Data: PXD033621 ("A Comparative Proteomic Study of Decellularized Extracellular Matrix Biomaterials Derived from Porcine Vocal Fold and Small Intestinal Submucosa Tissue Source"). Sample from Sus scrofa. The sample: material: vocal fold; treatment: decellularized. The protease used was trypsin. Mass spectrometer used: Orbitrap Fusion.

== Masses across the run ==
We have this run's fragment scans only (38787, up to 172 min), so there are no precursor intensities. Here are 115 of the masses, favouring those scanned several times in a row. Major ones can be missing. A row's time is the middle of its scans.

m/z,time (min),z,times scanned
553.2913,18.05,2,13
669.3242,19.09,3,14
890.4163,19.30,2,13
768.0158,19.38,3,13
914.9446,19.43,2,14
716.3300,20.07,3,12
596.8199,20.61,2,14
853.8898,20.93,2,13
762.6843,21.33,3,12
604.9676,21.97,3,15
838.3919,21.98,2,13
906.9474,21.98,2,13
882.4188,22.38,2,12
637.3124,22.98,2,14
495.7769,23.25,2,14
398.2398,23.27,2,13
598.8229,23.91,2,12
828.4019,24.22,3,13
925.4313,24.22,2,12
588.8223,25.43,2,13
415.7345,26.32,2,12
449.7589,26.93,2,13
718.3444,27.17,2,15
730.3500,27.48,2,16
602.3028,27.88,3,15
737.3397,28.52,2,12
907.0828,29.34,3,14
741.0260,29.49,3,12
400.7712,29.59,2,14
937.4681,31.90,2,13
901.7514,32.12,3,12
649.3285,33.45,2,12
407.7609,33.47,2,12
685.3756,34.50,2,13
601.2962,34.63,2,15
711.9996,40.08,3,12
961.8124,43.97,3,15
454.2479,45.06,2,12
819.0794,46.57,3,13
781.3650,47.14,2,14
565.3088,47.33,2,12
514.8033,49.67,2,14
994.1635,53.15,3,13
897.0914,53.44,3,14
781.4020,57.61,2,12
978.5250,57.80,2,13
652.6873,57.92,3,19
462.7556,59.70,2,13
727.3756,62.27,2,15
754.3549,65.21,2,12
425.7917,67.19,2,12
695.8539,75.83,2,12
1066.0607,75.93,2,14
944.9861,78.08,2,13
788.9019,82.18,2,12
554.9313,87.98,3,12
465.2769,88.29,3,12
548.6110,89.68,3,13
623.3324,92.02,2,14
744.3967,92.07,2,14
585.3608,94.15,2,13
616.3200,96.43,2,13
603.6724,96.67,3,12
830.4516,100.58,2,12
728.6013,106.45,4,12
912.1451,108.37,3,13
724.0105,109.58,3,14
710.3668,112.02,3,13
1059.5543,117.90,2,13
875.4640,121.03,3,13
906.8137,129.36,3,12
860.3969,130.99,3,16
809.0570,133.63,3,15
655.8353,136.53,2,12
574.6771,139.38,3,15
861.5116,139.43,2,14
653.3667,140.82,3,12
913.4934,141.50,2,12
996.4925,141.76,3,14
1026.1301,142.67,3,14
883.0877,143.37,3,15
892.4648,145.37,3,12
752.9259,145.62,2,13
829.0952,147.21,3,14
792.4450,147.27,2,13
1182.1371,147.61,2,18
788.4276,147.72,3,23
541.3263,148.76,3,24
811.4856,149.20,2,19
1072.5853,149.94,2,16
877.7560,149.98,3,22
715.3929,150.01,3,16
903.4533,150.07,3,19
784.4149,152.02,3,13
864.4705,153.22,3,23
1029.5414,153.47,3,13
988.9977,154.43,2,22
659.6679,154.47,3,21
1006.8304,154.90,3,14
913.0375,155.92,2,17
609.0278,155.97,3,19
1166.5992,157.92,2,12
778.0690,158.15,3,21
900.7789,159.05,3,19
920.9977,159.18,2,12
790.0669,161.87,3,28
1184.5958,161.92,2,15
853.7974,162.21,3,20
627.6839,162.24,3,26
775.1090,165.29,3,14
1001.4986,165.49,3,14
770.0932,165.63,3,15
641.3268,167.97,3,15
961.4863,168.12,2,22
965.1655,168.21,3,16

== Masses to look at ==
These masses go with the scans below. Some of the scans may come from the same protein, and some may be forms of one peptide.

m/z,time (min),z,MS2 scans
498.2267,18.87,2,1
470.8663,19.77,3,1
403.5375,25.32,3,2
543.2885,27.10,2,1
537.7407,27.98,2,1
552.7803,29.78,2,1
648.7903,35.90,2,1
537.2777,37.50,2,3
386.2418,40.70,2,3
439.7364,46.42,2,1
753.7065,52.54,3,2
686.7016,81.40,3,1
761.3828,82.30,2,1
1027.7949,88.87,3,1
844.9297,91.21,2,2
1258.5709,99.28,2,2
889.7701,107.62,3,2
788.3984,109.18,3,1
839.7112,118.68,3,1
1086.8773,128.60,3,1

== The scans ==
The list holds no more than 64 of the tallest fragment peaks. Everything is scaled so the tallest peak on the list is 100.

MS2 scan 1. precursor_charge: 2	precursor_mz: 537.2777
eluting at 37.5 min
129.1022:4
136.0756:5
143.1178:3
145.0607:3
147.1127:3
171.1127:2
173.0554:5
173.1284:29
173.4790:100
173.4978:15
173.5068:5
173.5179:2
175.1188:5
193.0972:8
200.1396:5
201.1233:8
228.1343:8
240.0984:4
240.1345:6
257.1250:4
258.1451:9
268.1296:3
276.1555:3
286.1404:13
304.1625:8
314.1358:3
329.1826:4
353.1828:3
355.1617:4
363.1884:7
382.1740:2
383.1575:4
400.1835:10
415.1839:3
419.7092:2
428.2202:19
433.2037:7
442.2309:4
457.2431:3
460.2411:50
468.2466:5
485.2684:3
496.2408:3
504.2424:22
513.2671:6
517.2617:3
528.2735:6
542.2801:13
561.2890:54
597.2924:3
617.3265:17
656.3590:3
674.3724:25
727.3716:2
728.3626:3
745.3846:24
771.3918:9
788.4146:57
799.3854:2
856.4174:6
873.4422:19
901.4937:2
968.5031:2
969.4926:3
Ions assigned:
129.10  y(1)-H2O
143.12  internal GL-CO
145.06  a(2)
147.11  y(1)
171.11  internal GL
173.06  b(2)
200.14  internal LN-CO
228.13  internal LN
258.15  a(3)
268.13  b(3)-H2O
276.16  y(2)
286.14  b(3)
314.14  internal PSE
329.18  internal NIT
363.19  y(3)
382.17  b(4)-H2O
383.16  b(4)-NH3
400.18  b(4)
415.18  internal TPSE
442.23  y(4)-H2O
460.24  y(4)
485.27  a(5)
496.24  b(5)-NH3
513.27  b(5)
528.27  precursor-H2O 2+
561.29  y(5)
597.29  b(6)-NH3
656.36  y(6)-H2O
674.37  y(6)
771.39  y(7)-NH3
788.41  y(7)
901.49  y(8)
Peptide call: DGLNITPSEK
Match confidence: almost certain

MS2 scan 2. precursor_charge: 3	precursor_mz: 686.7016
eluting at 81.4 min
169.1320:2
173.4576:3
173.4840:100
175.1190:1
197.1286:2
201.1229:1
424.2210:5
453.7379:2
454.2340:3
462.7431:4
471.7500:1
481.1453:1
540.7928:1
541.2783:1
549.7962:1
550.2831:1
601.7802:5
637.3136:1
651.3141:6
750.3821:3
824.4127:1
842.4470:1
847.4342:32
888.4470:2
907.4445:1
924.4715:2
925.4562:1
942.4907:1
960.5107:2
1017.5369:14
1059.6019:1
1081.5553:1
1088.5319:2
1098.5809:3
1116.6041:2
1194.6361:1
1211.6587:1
Ions assigned:
175.12  y(1)
424.22  y(7) 2+
462.74  b(8)-H2O 2+
471.75  b(8) 2+
540.79  b(10)-H2O 2+
541.28  b(10)-NH3 2+
549.80  b(10) 2+
651.31  y(5)
750.38  y(6)
824.41  b(7)-NH3
847.43  y(7)
924.47  b(8)-H2O
925.46  b(8)-NH3
942.49  b(8)
960.51  y(8)
1017.54  y(9)
1081.56  b(10)-NH3
1098.58  b(10)
1116.60  y(10)
1194.64  b(11)-NH3
1211.66  b(11)
Peptide call: QLKDVEQTVGLPVTLTC[Carboxymethyl]R
Match confidence: highly likely

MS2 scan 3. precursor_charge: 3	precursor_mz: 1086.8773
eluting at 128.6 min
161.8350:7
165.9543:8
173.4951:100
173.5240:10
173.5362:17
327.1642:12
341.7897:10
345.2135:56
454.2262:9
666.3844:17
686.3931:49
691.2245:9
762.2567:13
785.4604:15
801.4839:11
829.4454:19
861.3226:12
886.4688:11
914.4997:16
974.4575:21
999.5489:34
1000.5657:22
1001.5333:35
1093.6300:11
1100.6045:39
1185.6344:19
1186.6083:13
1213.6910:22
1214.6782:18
Ions assigned:
345.21  y(3)
666.38  b(6)
686.39  y(6)
691.22  internal PC[Carboxymethyl]ETSD
785.46  y(7)
829.45  b(7)
886.47  b(8)
914.50  y(8)
999.55  b(9)
1001.53  y(9)
1100.60  y(10)
1213.69  y(11)
Peptide call: VLPENIYGIGEPC[Carboxymethyl]ETSDAVLVSEVPLMPTK
Match confidence: highly likely

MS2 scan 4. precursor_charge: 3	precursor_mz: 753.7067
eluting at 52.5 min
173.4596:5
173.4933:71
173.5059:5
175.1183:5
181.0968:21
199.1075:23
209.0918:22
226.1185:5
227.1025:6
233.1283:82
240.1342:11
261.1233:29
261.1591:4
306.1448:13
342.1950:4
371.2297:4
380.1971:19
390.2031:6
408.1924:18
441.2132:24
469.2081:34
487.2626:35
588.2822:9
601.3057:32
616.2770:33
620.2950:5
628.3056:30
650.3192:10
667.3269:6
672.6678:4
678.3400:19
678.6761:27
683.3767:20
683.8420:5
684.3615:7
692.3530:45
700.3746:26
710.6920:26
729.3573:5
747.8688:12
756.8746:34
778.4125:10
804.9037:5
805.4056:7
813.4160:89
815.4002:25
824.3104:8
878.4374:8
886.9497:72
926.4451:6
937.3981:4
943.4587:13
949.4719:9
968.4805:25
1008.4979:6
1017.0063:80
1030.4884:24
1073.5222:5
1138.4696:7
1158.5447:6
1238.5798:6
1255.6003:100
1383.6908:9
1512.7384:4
Ions assigned:
175.12  y(1)
199.11  a(2)
209.09  b(2)-H2O
226.12  internal PQ
227.10  b(2)
233.13  internal PY-CO
261.12  internal PY
261.16  internal FL
306.14  b(3)-H2O
371.23  internal LEK
390.20  internal FLE
408.19  internal PYF
469.21  b(4)-H2O
487.26  y(4)
601.31  y(5)
616.28  b(5)-H2O
628.31  y(11) 2+
650.32  b(11)-NH3 2+
678.34  y(17) 3+
678.68  y(17) 3+ M+1
683.84  y(12)-NH3 2+
692.35  y(12) 2+
700.37  y(6)
710.69  y(18) 3+
729.36  b(6)-H2O
747.87  y(13)-H2O 2+
756.87  y(13) 2+
778.41  internal PYFLEK
804.90  y(14)-NH3 2+
805.41  y(14)-NH3 2+ M+1
813.42  y(14) 2+
815.40  y(7)
878.44  y(15)-NH3 2+
886.95  y(15) 2+
943.46  y(8)
968.48  y(16) 2+
1008.50  y(17)-NH3 2+
1017.01  y(17) 2+
1030.49  y(9)
1158.54  y(10)
1238.58  y(11)-NH3
1255.60  y(11)
1383.69  y(12)
1512.74  y(13)
Peptide call: EPPYFLEKPQSQDVNPNTR
Match confidence: almost certain

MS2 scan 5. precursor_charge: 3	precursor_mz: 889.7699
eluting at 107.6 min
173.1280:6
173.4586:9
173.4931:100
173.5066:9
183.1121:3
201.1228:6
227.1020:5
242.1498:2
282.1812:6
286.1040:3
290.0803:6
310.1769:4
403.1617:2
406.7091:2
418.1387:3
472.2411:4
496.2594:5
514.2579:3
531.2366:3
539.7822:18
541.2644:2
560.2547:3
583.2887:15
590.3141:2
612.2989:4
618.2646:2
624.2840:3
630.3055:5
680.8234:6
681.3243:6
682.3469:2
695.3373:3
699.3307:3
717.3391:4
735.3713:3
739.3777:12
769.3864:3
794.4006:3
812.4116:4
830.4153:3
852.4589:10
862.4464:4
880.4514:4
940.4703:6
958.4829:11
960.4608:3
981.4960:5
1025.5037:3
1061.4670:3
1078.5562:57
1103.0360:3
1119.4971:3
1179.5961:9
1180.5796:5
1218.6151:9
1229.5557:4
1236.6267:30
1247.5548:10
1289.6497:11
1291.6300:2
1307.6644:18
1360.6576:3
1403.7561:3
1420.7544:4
Ions assigned:
173.13  a(2)
183.11  b(2)-H2O
201.12  b(2)
227.10  internal PE
242.15  internal LQ
282.18  b(3)-H2O
290.08  internal QC[Carboxymethyl]
310.18  y(2)
403.16  internal LQC[Carboxymethyl]
418.14  internal QC[Carboxymethyl]Q
472.24  b(5)
496.26  y(3)
539.78  y(9) 2+
541.26  b(6)-H2O
583.29  y(4)
590.31  y(10) 2+
612.30  b(7)-H2O
630.31  b(7)
682.35  y(5)
699.33  b(8)-H2O
717.34  b(8)
739.38  y(6)
812.41  b(9)-H2O
830.42  b(9)
852.46  y(7)
940.47  b(10)-H2O
958.48  b(10)
981.50  y(8)
1078.56  y(9)
1119.50  b(11)
1179.60  y(10)
1218.62  y(11)-H2O
1229.56  b(12)-H2O
1236.63  y(11)
1247.55  b(12)
1289.65  y(12)-H2O
1307.66  y(12)
1360.66  b(13)
1420.75  y(13)
Peptide call: VTVGDSASLQC[Carboxymethyl]QLAGTPEIGVSWYK
Match confidence: almost certain

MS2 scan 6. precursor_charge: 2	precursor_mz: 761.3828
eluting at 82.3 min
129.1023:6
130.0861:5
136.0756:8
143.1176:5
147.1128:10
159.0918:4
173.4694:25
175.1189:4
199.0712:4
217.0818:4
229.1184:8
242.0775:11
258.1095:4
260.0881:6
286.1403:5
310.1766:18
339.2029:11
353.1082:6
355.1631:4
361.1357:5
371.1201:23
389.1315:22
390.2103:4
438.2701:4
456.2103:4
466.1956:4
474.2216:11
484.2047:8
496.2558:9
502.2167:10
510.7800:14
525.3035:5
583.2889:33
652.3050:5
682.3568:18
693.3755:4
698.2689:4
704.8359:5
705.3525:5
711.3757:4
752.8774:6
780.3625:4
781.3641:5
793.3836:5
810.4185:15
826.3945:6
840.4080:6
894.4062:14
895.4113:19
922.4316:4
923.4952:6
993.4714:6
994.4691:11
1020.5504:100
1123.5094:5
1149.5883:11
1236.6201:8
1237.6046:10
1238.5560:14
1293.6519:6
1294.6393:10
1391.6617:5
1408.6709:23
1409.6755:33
Ions assigned:
129.10  y(1)-H2O
130.09  y(1)-NH3
136.08  imm. Y
147.11  y(1)
159.09  imm. W
199.07  internal SE-H2O
217.08  internal SE
229.12  b(2)
242.08  internal N[Deamidated]GS-H2O
260.09  internal N[Deamidated]GS
286.14  b(3)
310.18  y(2)
339.20  internal PLQ
355.16  b(4)-H2O
389.13  internal N[Deamidated]GSE
438.27  internal PLQV
474.22  a(5)
484.20  b(5)-H2O
496.26  y(3)
502.22  b(5)
510.78  y(8) 2+
525.30  internal PLQVS
583.29  y(4)
682.36  y(5)
704.84  y(12) 2+
752.88  precursor-NH3 2+
793.38  y(6)-NH3
810.42  y(6)
840.41  b(8)
923.50  y(7)
1020.55  y(8)
1149.59  y(9)
1236.62  y(10)
1293.65  y(11)
1391.66  y(12)-NH3
1408.67  y(12)
1409.68  y(12) M+1
Peptide call: IN[Deamidated]GSEPLQVSWYK
Match confidence: almost certain

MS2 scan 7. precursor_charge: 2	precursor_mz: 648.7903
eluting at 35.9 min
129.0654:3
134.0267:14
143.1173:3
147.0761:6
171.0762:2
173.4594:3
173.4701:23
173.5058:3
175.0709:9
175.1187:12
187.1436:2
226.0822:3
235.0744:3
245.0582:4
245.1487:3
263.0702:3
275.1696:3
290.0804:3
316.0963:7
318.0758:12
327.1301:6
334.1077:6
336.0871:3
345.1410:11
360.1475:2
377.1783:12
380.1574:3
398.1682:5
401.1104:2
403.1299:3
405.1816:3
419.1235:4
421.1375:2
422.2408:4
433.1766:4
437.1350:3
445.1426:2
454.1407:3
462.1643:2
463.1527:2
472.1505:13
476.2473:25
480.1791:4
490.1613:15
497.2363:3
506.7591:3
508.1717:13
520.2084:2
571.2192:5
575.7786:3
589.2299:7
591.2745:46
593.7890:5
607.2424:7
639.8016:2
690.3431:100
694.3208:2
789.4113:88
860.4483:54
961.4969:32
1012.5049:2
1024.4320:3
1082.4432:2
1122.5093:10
Ions assigned:
147.08  a(2)
175.07  b(2)
175.12  y(1)
235.07  internal C[Carboxymethyl]T-CO
245.06  internal C[Carboxymethyl]T-H2O
263.07  internal C[Carboxymethyl]T
316.10  internal C[Carboxymethyl]TA-H2O
318.08  b(3)-H2O
334.11  internal C[Carboxymethyl]TA
336.09  b(3)
377.18  y(3)
419.12  b(4)-H2O
421.14  internal SC[Carboxymethyl]TA
433.18  internal C[Carboxymethyl]TAV
437.14  b(4)
476.25  y(4)
480.18  a(5)
490.16  b(5)-H2O
508.17  b(5)
589.23  b(6)-H2O
591.27  y(5)
607.24  b(6)
690.34  y(6)
789.41  y(7)
860.45  y(8)
961.50  y(9)
1122.51  y(10)
Peptide call: SSC[Carboxymethyl]TAVVDVSDR
Match confidence: almost certain

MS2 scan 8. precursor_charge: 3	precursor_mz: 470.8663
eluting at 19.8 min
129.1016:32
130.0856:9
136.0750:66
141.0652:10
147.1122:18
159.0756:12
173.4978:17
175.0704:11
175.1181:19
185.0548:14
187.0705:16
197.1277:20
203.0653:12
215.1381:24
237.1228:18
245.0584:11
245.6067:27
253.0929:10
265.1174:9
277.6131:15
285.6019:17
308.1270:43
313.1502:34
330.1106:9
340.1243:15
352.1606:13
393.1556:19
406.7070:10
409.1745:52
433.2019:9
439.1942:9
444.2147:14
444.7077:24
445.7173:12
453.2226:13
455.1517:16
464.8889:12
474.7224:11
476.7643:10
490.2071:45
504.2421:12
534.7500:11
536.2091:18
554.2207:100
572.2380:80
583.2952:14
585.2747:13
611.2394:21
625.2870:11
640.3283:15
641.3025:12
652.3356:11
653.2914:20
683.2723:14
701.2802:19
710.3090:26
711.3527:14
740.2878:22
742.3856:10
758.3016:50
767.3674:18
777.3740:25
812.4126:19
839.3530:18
Ions assigned:
129.10  y(1)-H2O
130.09  y(1)-NH3
136.08  imm. Y
147.11  y(1)
159.08  internal GE-CO
175.07  internal SD-CO
185.05  internal SD-H2O
187.07  internal GE
203.07  internal SD
237.12  internal YT-CO
253.09  internal DH
265.12  internal YT
277.61  b(5) 2+
308.13  y(2)
340.12  internal DHS
352.16  b(3)
409.17  y(3)
439.19  b(4)
455.15  internal DHSD
536.21  b(5)-H2O
554.22  b(5)
572.24  y(4)
653.29  b(6)
683.27  y(5)-H2O
701.28  y(5)
710.31  b(7)
740.29  y(6)-H2O
758.30  y(6)
839.35  b(8)
Peptide call: VDHSDVGEYTC[Carboxymethyl]K
Match confidence: almost certain

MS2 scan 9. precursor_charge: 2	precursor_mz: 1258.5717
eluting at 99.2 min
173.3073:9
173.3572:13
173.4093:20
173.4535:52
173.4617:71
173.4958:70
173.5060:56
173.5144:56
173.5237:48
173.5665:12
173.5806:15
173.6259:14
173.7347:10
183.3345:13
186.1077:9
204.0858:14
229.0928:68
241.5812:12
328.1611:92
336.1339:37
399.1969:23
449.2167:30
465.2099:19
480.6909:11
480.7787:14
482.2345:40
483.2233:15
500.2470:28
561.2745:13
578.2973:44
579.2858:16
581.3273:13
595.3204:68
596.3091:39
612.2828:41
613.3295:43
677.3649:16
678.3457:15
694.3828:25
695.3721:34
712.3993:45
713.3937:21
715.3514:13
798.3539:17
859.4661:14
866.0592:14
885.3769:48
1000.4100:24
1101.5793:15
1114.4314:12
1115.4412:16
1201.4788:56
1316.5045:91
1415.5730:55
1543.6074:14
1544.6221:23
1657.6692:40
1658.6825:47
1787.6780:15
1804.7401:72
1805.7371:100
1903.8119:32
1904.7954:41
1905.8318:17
Ions assigned:
229.09  b(2)
328.16  b(3)
336.13  y(2)
399.20  b(4)
449.22  y(3)
482.23  b(5)-H2O
483.22  b(5)-NH3
500.25  b(5)
595.32  b(6)-H2O
596.31  b(6)-NH3
612.28  y(4)
613.33  b(6)
694.38  b(7)-H2O
695.37  b(7)-NH3
712.40  b(7)
859.47  b(8)
885.38  y(7)
1000.41  y(8)
1201.48  y(10)
1316.50  y(11)
1415.57  y(12)
1657.67  y(14)
1658.68  y(14) M+1
1804.74  y(15)
1805.74  y(15) M+1
1903.81  y(16)
Peptide call: NNVATLVFNQVDSNDSGEYIC[Carboxymethyl]R
Match confidence: almost certain

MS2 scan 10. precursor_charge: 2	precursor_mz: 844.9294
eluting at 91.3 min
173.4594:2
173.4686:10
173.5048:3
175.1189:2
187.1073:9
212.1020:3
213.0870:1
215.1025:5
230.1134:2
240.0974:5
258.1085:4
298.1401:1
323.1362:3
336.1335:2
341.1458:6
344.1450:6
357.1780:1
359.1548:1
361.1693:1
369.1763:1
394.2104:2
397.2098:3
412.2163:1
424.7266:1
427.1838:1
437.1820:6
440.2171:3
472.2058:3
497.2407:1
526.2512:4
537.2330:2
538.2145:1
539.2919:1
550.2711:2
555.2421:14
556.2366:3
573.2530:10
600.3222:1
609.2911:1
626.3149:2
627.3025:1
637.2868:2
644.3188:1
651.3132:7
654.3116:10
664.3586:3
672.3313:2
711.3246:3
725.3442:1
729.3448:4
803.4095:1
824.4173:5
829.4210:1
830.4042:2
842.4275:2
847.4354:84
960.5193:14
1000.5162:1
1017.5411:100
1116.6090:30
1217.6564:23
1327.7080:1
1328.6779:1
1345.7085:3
Relative to scan 2, the neutral mass is about 369.24 Da lighter. Shared peaks include that scan's y(1), y(5), y(7), y(8), y(9) and y(10). Shifted by that mass: that scan's b(8) to 573.25 (b(5) here), b(10) to 729.34 (b(7) here), b(11) to 842.43 (b(8) here).
Ions assigned:
175.12  y(1)
187.11  a(2)
212.10  internal QT-H2O
215.10  b(2)
230.11  internal QT
240.10  internal EQ-H2O
258.11  internal EQ
336.13  y(2)
341.15  internal EQT-H2O
344.15  b(3)
357.18  internal VEQ
359.15  internal EQT
437.18  y(3)
472.21  b(4)
550.27  y(4)
555.24  b(5)-H2O
573.25  b(5)
600.32  y(11)-H2O 2+
651.31  y(5)
654.31  b(6)-H2O
664.36  y(12)-H2O 2+
711.32  b(7)-H2O
729.34  b(7)
824.42  b(8)-H2O
829.42  y(7)-H2O
830.40  y(7)-NH3
842.43  b(8)
847.44  y(7)
960.52  y(8)
1000.52  y(9)-NH3
1017.54  y(9)
1116.61  y(10)
1217.66  y(11)
1327.71  y(12)-H2O
1328.68  y(12)-NH3
1345.71  y(12)
Peptide call: DVEQTVGLPVTLTC[Carboxymethyl]R
Match confidence: almost certain

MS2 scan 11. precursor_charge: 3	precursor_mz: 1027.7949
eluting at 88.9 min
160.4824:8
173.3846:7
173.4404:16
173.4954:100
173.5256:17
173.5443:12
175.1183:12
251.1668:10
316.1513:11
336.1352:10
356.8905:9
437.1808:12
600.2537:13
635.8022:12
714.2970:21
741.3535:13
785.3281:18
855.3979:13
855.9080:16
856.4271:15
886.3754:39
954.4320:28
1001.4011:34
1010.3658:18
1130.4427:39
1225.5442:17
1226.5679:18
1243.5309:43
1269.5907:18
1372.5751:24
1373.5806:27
Ions assigned:
175.12  y(1)
316.15  internal SLD
336.14  y(2)
437.18  y(3)
600.25  y(4)
714.30  y(5)
785.33  y(6)
855.40  b(15) 2+
886.38  y(7)
954.43  b(8)
1001.40  y(8)
1130.44  y(9)
1243.53  y(10)
1269.59  b(11)
1372.58  y(11)
1373.58  y(11) M+1
Peptide call: LVC[Carboxymethyl]HENTVSLDVNNLELEDTANYTC[Carboxymethyl]R
Match confidence: almost certain

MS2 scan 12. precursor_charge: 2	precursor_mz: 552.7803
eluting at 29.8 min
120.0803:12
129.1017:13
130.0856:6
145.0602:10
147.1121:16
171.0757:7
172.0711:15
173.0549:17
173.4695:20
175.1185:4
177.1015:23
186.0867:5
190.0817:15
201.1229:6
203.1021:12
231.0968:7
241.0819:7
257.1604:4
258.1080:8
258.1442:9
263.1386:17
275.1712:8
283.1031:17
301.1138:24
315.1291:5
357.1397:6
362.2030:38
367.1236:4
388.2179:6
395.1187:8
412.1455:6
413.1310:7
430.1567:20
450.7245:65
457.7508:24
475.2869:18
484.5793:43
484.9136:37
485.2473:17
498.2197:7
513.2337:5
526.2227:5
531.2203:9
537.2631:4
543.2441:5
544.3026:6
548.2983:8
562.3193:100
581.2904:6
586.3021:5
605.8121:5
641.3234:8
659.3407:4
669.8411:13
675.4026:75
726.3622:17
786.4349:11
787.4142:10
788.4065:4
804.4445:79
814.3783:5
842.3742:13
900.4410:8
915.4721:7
Ions assigned:
129.10  y(1)-H2O
130.09  y(1)-NH3
145.06  a(2)
147.11  y(1)
173.05  b(2)
186.09  internal GQ
201.12  internal LS
257.16  y(2)-H2O
258.11  internal QE
258.14  y(2)-NH3
275.17  y(2)
283.10  b(3)-H2O
301.11  b(3)
315.13  internal GQE
362.20  y(3)
412.15  b(4)-H2O
413.13  b(4)-NH3
430.16  b(4)
457.75  y(8)-H2O 2+
475.29  y(4)
543.24  b(5)
544.30  y(5)-H2O
562.32  y(5)
675.40  y(6)
786.43  y(7)-H2O
787.41  y(7)-NH3
804.44  y(7)
915.47  y(8)-NH3
Peptide call: DGQELSLSQK
Match confidence: almost certain

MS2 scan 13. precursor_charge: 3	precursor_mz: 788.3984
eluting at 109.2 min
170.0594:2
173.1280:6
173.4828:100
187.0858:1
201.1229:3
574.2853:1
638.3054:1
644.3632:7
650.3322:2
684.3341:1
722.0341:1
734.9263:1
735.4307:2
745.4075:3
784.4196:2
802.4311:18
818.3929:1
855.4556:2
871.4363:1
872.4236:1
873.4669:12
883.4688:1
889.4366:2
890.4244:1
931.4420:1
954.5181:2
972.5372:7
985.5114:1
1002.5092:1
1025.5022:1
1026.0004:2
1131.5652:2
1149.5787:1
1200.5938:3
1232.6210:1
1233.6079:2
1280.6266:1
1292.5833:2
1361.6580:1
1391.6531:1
Ions assigned:
173.13  a(2)
201.12  b(2)
574.29  b(6)
644.36  y(6)
745.41  y(7)
784.42  y(8)-H2O
802.43  y(8)
818.39  b(8)
855.46  y(9)-H2O
871.44  b(9)-H2O
872.42  b(9)-NH3
873.47  y(9)
889.44  b(9)
954.52  y(10)-H2O
972.54  y(10)
985.51  b(10)-NH3
1131.57  b(11)
1232.62  y(12)
1292.58  b(12)
1361.66  y(13)
1391.65  b(13)
Peptide call: TVTTGNPFALEC[Carboxymethyl]VVAGTPELSAK
Match confidence: almost certain

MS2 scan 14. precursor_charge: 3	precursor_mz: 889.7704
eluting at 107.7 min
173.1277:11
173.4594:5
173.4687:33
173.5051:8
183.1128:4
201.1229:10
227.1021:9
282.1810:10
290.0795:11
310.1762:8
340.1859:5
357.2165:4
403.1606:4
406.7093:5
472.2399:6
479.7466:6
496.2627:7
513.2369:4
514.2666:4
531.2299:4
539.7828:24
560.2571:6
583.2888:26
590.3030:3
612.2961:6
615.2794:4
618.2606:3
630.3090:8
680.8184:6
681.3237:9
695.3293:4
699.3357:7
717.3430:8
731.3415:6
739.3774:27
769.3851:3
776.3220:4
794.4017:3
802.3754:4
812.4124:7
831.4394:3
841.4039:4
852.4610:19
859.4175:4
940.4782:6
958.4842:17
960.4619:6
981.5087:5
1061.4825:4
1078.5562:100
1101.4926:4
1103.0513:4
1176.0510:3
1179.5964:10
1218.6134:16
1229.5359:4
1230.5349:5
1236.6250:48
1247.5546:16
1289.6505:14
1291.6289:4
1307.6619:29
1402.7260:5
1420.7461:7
The same precursor as scan 5 and at about the same time. Shared peaks include that scan's y(8), y(9), y(9) 2+, y(10), y(10) 2+, y(11), y(12) and y(13).
Ions assigned:
173.13  a(2)
183.11  b(2)-H2O
201.12  b(2)
227.10  internal PE
282.18  b(3)-H2O
290.08  internal QC[Carboxymethyl]
310.18  y(2)
340.19  internal PEI
357.22  b(4)
472.24  b(5)
539.78  y(9) 2+
583.29  y(4)
590.30  y(10) 2+
612.30  b(7)-H2O
630.31  b(7)
699.34  b(8)-H2O
717.34  b(8)
739.38  y(6)
812.41  b(9)-H2O
852.46  y(7)
940.48  b(10)-H2O
958.48  b(10)
981.51  y(8)
1078.56  y(9)
1101.49  b(11)-H2O
1176.05  y(22)-NH3 2+
1179.60  y(10)
1218.61  y(11)-H2O
1229.54  b(12)-H2O
1230.53  b(12)-NH3
1236.63  y(11)
1247.55  b(12)
1289.65  y(12)-H2O
1307.66  y(12)
1402.73  y(13)-H2O
1420.75  y(13)
Peptide call: VTVGDSASLQC[Carboxymethyl]QLAGTPEIGVSWYK
Match confidence: almost certain

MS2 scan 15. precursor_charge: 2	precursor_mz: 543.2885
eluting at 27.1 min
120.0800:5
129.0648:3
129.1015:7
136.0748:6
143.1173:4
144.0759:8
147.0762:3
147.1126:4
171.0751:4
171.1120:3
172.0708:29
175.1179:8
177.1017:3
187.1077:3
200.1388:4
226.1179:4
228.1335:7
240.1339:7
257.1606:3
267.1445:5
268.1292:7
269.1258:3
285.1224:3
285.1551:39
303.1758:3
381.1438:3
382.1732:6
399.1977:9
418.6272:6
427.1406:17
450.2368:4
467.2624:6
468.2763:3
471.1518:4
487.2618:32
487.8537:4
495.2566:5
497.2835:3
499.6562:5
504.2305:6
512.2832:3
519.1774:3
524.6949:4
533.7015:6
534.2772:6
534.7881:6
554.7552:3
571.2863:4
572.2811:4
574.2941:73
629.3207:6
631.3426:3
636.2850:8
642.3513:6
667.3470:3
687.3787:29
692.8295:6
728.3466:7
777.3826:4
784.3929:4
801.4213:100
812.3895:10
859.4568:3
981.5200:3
Ions assigned:
143.12  internal GI-CO
144.08  a(2)
171.11  internal GI
172.07  b(2)
175.12  y(1)
200.14  internal IN-CO
228.13  internal IN
257.16  a(3)
267.14  b(3)-H2O
268.13  b(3)-NH3
285.16  b(3)
303.18  y(2)
382.17  b(4)-NH3
399.20  b(4)
487.26  y(4)
495.26  b(5)-NH3
512.28  b(5)
534.28  precursor-H2O 2+
574.29  y(5)
687.38  y(6)
784.39  y(7)-NH3
801.42  y(7)
Peptide call: NGINISPSQR
Match confidence: almost certain

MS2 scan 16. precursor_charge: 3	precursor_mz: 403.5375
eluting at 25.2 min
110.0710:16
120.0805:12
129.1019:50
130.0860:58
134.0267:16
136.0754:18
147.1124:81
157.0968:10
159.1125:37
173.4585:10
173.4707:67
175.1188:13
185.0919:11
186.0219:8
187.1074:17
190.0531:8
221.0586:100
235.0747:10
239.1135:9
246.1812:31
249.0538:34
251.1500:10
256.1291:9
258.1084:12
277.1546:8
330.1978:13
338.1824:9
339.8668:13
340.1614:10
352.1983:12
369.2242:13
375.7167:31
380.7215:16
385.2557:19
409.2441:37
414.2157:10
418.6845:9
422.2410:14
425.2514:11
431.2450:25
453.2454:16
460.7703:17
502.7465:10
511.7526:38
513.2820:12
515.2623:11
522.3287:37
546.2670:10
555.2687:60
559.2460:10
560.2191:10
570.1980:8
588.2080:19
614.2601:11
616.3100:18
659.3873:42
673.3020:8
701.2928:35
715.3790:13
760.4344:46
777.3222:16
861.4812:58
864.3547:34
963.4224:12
Ions assigned:
110.07  imm. H
129.10  y(1)-H2O
130.09  y(1)-NH3
136.08  imm. Y
147.11  y(1)
159.11  a(2)
187.11  b(2)
221.06  internal SC[Carboxymethyl]-CO
239.11  internal TH
246.18  y(2)
249.05  internal SC[Carboxymethyl]
251.15  internal HL
277.15  internal LY
330.20  y(5) 2+
340.16  internal TTH
352.20  internal THL
380.72  y(6) 2+
409.24  y(3)
414.22  internal HLY
422.24  y(7)-H2O 2+
431.25  y(7) 2+
453.25  internal TTHL
502.75  y(8)-H2O 2+
511.75  y(8) 2+
513.28  internal HLYV
515.26  internal THLY
522.33  y(4)
546.27  y(9)-H2O 2+
555.27  y(9) 2+
659.39  y(5)
760.43  y(6)
861.48  y(7)
963.42  b(8)
Peptide call: VSC[Carboxymethyl]TTHLYVK
Match confidence: almost certain

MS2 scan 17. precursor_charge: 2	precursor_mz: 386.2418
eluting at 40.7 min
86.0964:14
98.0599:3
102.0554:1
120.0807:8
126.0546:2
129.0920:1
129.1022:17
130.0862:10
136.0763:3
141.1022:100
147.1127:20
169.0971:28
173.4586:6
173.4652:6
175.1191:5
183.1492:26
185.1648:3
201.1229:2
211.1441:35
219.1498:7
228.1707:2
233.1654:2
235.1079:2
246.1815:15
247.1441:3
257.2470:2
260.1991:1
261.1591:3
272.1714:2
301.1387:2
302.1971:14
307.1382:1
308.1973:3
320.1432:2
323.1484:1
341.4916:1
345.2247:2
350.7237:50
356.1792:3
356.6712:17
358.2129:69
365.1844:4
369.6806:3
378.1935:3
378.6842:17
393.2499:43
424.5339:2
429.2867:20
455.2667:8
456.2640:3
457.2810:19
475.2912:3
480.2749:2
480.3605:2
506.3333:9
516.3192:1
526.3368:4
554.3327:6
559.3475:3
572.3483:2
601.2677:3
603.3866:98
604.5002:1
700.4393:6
Ions assigned:
86.10  imm. L/I
120.08  imm. F
129.10  y(1)-H2O
130.09  y(1)-NH3
141.10  a(2)
147.11  y(1)
169.10  b(2)
183.15  internal PI-CO
211.14  internal PI
219.15  internal FV-CO
228.17  y(2)-H2O
233.17  internal IF-CO
246.18  y(2)
247.14  internal FV
261.16  internal IF
302.20  y(5) 2+
308.20  internal PPI
350.72  y(6) 2+
358.21  internal PIF
393.25  y(3)
455.27  internal PPIF
457.28  internal PIFV
506.33  y(4)
554.33  internal PPIFV
603.39  y(5)
700.44  y(6)
Peptide call: APPIFVK
Match confidence: almost certain

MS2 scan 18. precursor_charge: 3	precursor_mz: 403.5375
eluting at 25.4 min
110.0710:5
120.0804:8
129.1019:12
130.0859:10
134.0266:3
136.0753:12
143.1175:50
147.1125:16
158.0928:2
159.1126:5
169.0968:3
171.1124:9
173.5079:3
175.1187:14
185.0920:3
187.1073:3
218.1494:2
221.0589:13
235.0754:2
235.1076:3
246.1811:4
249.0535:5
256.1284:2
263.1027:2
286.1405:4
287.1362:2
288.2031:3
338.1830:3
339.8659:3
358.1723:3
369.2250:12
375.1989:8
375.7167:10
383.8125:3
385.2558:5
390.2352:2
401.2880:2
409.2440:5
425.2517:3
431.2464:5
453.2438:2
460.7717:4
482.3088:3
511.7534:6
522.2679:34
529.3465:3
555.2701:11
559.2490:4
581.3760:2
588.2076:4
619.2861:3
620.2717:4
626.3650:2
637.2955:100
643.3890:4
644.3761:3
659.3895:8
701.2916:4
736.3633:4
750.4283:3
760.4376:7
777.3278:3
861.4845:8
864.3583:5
Same precursor as scan 16 and at about the same time. The peaks in common include that scan's y(2), y(3), y(5), y(6), y(7), y(7) 2+, y(8) 2+ and y(9) 2+.
Ions assigned:
110.07  imm. H
129.10  y(1)-H2O
130.09  y(1)-NH3
136.08  imm. Y
147.11  y(1)
159.11  a(2)
169.10  b(2)-H2O
187.11  b(2)
246.18  y(2)
409.24  y(3)
431.25  y(7) 2+
453.24  internal TTHL
511.75  y(8) 2+
555.27  y(9) 2+
659.39  y(5)
760.44  y(6)
861.48  y(7)
Peptide call: VSC[Carboxymethyl]TTHLYVK
Match confidence: almost certain
Another precursor seems to contribute: AVDFAER/2 at m/z 404.20, with b(2) 171.11, y(1) 175.12, b(3) 286.14, y(3) 375.20, y(4) 522.27, y(5) 637.30, y(6) 736.36

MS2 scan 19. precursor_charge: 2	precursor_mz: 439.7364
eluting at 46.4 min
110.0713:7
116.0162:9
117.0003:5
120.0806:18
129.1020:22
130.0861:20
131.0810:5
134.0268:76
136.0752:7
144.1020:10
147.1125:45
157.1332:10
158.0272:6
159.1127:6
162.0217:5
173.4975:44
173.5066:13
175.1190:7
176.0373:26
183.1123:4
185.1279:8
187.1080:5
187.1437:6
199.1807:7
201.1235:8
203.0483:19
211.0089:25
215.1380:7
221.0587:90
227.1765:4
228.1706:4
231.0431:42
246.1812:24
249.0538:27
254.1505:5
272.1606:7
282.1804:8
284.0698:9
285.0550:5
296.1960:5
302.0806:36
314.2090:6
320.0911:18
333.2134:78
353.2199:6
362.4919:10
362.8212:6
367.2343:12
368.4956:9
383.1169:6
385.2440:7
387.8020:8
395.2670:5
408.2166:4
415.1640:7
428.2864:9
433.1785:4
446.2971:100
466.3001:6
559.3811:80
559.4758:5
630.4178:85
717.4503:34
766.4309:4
Ions assigned:
129.10  y(1)-H2O
130.09  y(1)-NH3
134.03  a(1)
147.11  y(1)
157.13  internal AL-CO
159.11  internal SV-CO
183.11  internal LS-H2O
185.13  internal AL
187.11  internal SV
199.18  internal LL-CO
201.12  internal LS
215.14  y(4)-NH3 2+
221.06  a(2)
227.18  internal LL
228.17  y(2)-H2O
231.04  b(2)-H2O
246.18  y(2)
249.05  b(2)
254.15  internal SAL-H2O
272.16  internal SAL
296.20  internal LLS-H2O
302.08  b(3)-H2O
314.21  internal LLS
320.09  b(3)
333.21  y(3)
385.24  internal SALL
415.16  b(4)-H2O
428.29  y(4)-H2O
433.18  b(4)
446.30  y(4)
559.38  y(5)
630.42  y(6)
717.45  y(7)
Peptide call: C[Carboxymethyl]SALLSVK
Match confidence: almost certain

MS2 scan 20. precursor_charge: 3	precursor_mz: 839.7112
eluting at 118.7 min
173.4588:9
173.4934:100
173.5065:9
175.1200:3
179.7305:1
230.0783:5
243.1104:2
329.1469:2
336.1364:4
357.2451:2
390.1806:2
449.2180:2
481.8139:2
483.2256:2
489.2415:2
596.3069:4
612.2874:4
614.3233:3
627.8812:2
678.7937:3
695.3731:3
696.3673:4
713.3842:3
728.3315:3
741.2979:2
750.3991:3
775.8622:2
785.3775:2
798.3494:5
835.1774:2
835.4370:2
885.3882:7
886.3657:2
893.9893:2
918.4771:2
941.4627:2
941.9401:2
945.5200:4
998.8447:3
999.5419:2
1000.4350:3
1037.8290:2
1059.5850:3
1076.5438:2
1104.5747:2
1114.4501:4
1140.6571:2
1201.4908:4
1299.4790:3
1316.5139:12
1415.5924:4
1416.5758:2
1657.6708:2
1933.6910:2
Against scan 9, the neutral mass is about 0.98 Da heavier. The peaks in common include that scan's y(2), y(3), y(4), y(7), y(10), y(11), y(12) and y(14). Moved by the same mass: scan 9's b(2) to 230.08, b(3) to 329.15, b(6) to 614.32, b(7) to 713.38.
Ions assigned:
175.12  y(1)
230.08  b(2)
329.15  b(3)
336.14  y(2)
390.18  internal FNQ
449.22  y(3)
483.23  b(5)-H2O
596.31  b(6)-H2O
612.29  y(4)
614.32  b(6)
695.37  b(7)-H2O
696.37  b(7)-NH3
713.38  b(7)
798.35  y(6)
885.39  y(7)
1000.44  y(17)-NH3 2+
1114.45  y(9)
1201.49  y(10)
1299.48  y(11)-NH3
1316.51  y(11)
1415.59  y(12)
1657.67  y(14)
Peptide call: NN[Deamidated]VATLVFNQVDSNDSGEYIC[Carboxymethyl]R
Match confidence: about even
Close rivals: N[Deamidated]NVATLVFNQVDSNDSGEYIC[Carboxymethyl]R - about even
The doubt is over which residue is modified.

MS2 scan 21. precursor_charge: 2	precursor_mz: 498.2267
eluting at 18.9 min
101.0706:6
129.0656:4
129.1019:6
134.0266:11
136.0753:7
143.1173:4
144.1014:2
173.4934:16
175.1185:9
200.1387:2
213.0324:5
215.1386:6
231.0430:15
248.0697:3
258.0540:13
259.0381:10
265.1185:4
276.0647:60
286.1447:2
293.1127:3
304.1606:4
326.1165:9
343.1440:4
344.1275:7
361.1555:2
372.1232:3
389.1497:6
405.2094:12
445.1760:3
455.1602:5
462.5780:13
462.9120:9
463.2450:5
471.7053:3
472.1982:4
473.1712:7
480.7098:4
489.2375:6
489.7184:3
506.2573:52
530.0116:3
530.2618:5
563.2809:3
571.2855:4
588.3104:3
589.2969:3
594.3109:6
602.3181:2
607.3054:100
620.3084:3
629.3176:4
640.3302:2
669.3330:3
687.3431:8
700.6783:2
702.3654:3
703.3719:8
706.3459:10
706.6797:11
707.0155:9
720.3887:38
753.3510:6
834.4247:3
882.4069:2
Ions assigned:
134.03  a(1)
175.12  y(1)
215.14  internal IT
248.07  a(2)
258.05  b(2)-H2O
259.04  b(2)-NH3
276.06  b(2)
304.16  y(2)
361.16  a(3)
372.12  b(3)-NH3
389.15  b(3)
405.21  y(3)
473.17  b(4)-NH3
489.72  precursor-NH3 2+
506.26  y(4)
589.30  y(5)-H2O
607.31  y(5)
720.39  y(6)
834.42  y(7)
Peptide call: C[Carboxymethyl]NITTTER
Match confidence: almost certain

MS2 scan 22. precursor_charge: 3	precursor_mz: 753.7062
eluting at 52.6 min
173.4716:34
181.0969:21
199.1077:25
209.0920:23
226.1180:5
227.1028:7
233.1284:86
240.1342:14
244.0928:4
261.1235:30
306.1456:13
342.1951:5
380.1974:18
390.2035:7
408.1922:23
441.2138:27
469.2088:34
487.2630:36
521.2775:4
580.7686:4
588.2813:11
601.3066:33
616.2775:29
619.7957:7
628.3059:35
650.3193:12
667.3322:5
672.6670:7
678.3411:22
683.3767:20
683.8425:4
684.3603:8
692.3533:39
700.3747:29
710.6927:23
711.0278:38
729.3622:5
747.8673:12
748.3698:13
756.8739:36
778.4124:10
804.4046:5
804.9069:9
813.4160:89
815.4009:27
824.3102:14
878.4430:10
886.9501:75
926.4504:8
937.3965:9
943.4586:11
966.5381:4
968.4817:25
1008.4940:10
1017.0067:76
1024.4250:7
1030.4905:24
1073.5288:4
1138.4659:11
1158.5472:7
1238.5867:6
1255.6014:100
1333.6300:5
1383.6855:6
Same precursor as scan 4 and at about the same time. The peaks in common include scan 4's y(12) 2+, y(13) 2+, y(14) 2+, y(15) 2+, y(16) 2+, y(17) 2+, y(17) 3+ and y(18) 3+.
Ions assigned:
199.11  a(2)
209.09  b(2)-H2O
226.12  internal PQ
227.10  b(2)
233.13  internal PY-CO
244.09  internal QD
261.12  internal PY
306.15  b(3)-H2O
390.20  internal FLE
408.19  internal PYF
469.21  b(4)-H2O
487.26  y(4)
521.28  internal PYFL
601.31  y(5)
616.28  b(5)-H2O
619.80  y(11)-NH3 2+
628.31  y(11) 2+
650.32  b(11)-NH3 2+
678.34  y(17) 3+
683.84  y(12)-NH3 2+
692.35  y(12) 2+
700.37  y(6)
710.69  y(18) 3+
711.03  y(18) 3+ M+1
729.36  b(6)-H2O
747.87  y(13)-H2O 2+
748.37  y(13)-H2O 2+ M+1
756.87  y(13) 2+
778.41  internal PYFLEK
804.40  y(14)-H2O 2+
804.91  y(14)-NH3 2+
813.42  y(14) 2+
815.40  y(7)
878.44  y(15)-NH3 2+
886.95  y(15) 2+
943.46  y(8)
968.48  y(16) 2+
1008.49  y(17)-NH3 2+
1017.01  y(17) 2+
1030.49  y(9)
1158.55  y(10)
1238.59  y(11)-NH3
1255.60  y(11)
1383.69  y(12)
Peptide call: EPPYFLEKPQSQDVNPNTR
Match confidence: almost certain

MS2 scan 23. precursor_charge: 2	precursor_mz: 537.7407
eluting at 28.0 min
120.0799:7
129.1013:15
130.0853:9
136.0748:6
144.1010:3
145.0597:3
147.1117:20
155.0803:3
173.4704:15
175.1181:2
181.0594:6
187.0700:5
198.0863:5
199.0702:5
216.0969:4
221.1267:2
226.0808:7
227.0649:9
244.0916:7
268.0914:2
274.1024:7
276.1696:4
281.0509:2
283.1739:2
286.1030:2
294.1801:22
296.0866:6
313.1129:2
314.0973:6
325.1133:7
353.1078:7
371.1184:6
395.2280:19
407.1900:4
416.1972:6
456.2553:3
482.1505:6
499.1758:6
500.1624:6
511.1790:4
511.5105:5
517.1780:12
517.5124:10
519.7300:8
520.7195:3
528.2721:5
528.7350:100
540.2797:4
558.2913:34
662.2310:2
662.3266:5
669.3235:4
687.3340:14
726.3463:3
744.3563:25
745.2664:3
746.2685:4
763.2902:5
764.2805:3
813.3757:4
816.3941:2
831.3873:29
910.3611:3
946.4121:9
Ions assigned:
120.08  imm. F
129.10  y(1)-H2O
130.09  y(1)-NH3
136.07  imm. Y
145.06  internal SG
147.11  y(1)
187.07  internal GE
216.10  a(2)
226.08  b(2)-H2O
227.06  b(2)-NH3
244.09  b(2)
274.10  internal SGE
276.17  y(2)-H2O
294.18  y(2)
313.11  b(3)-H2O
314.10  b(3)-NH3
371.12  b(4)-NH3
395.23  y(3)
407.19  y(7)-H2O 2+
416.20  y(7) 2+
499.18  b(5)-H2O
500.16  b(5)-NH3
528.74  precursor-H2O 2+
540.28  y(4)-H2O
558.29  y(4)
669.32  y(5)-H2O
687.33  y(5)
726.35  y(6)-H2O
744.36  y(6)
763.29  b(7)-H2O
813.38  y(7)-H2O
831.39  y(7)
910.36  b(8)-H2O
946.41  y(8)
Peptide call: QDSGEYTFK
Match confidence: almost certain

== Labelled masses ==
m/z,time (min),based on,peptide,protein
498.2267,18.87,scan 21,C[Carboxymethyl]NITTTER,Titin (A0A480SN35)
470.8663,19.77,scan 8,VDHSDVGEYTC[Carboxymethyl]K,Titin (A0A480SN35)
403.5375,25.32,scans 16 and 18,VSC[Carboxymethyl]TTHLYVK,Titin (A0A480SN35)
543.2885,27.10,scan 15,NGINISPSQR,Titin (A0A480SN35)
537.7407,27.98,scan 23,QDSGEYTFK,Titin (A0A480SN35)
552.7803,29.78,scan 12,DGQELSLSQK,Titin (A0A480SN35)
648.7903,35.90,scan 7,SSC[Carboxymethyl]TAVVDVSDR,Titin (A0A480SN35)
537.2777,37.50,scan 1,DGLNITPSEK,Titin (A0A480SN35)
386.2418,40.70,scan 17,APPIFVK,Titin (A0A480SN35)
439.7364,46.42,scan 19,C[Carboxymethyl]SALLSVK,Titin (A0A480SN35)
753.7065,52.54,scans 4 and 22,EPPYFLEKPQSQDVNPNTR,Titin (A0A480SN35)
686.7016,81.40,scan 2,QLKDVEQTVGLPVTLTC[Carboxymethyl]R,Titin (A0A480SN35)
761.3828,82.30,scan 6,IN[Deamidated]GSEPLQVSWYK,Titin (A0A480SN35)
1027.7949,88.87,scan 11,LVC[Carboxymethyl]HENTVSLDVNNLELEDTANYTC[Carboxymethyl]R,Titin (A0A480SN35)
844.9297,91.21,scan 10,DVEQTVGLPVTLTC[Carboxymethyl]R,Titin (A0A480SN35)
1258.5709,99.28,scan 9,NNVATLVFNQVDSNDSGEYIC[Carboxymethyl]R,Titin (A0A480SN35)
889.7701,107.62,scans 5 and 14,VTVGDSASLQC[Carboxymethyl]QLAGTPEIGVSWYK,Titin (A0A480SN35)
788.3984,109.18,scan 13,TVTTGNPFALEC[Carboxymethyl]VVAGTPELSAK,Titin (A0A480SN35)
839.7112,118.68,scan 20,NN[Deamidated]VATLVFNQVDSNDSGEYIC[Carboxymethyl]R (site uncertain),Titin (A0A480SN35)
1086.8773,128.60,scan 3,VLPENIYGIGEPC[Carboxymethyl]ETSDAVLVSEVPLMPTK,a variant or close relative of Titin (A0A480SN35)

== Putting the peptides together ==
- Scans 1, 2, 3, 4, 5, 6, 7, 8, 9, 10, 11, 12, 13, 14, 15, 16, 17, 18, 19, 20, 21, 22 and 23: 19 peptides of Titin (A0A480SN35) or of its close relatives.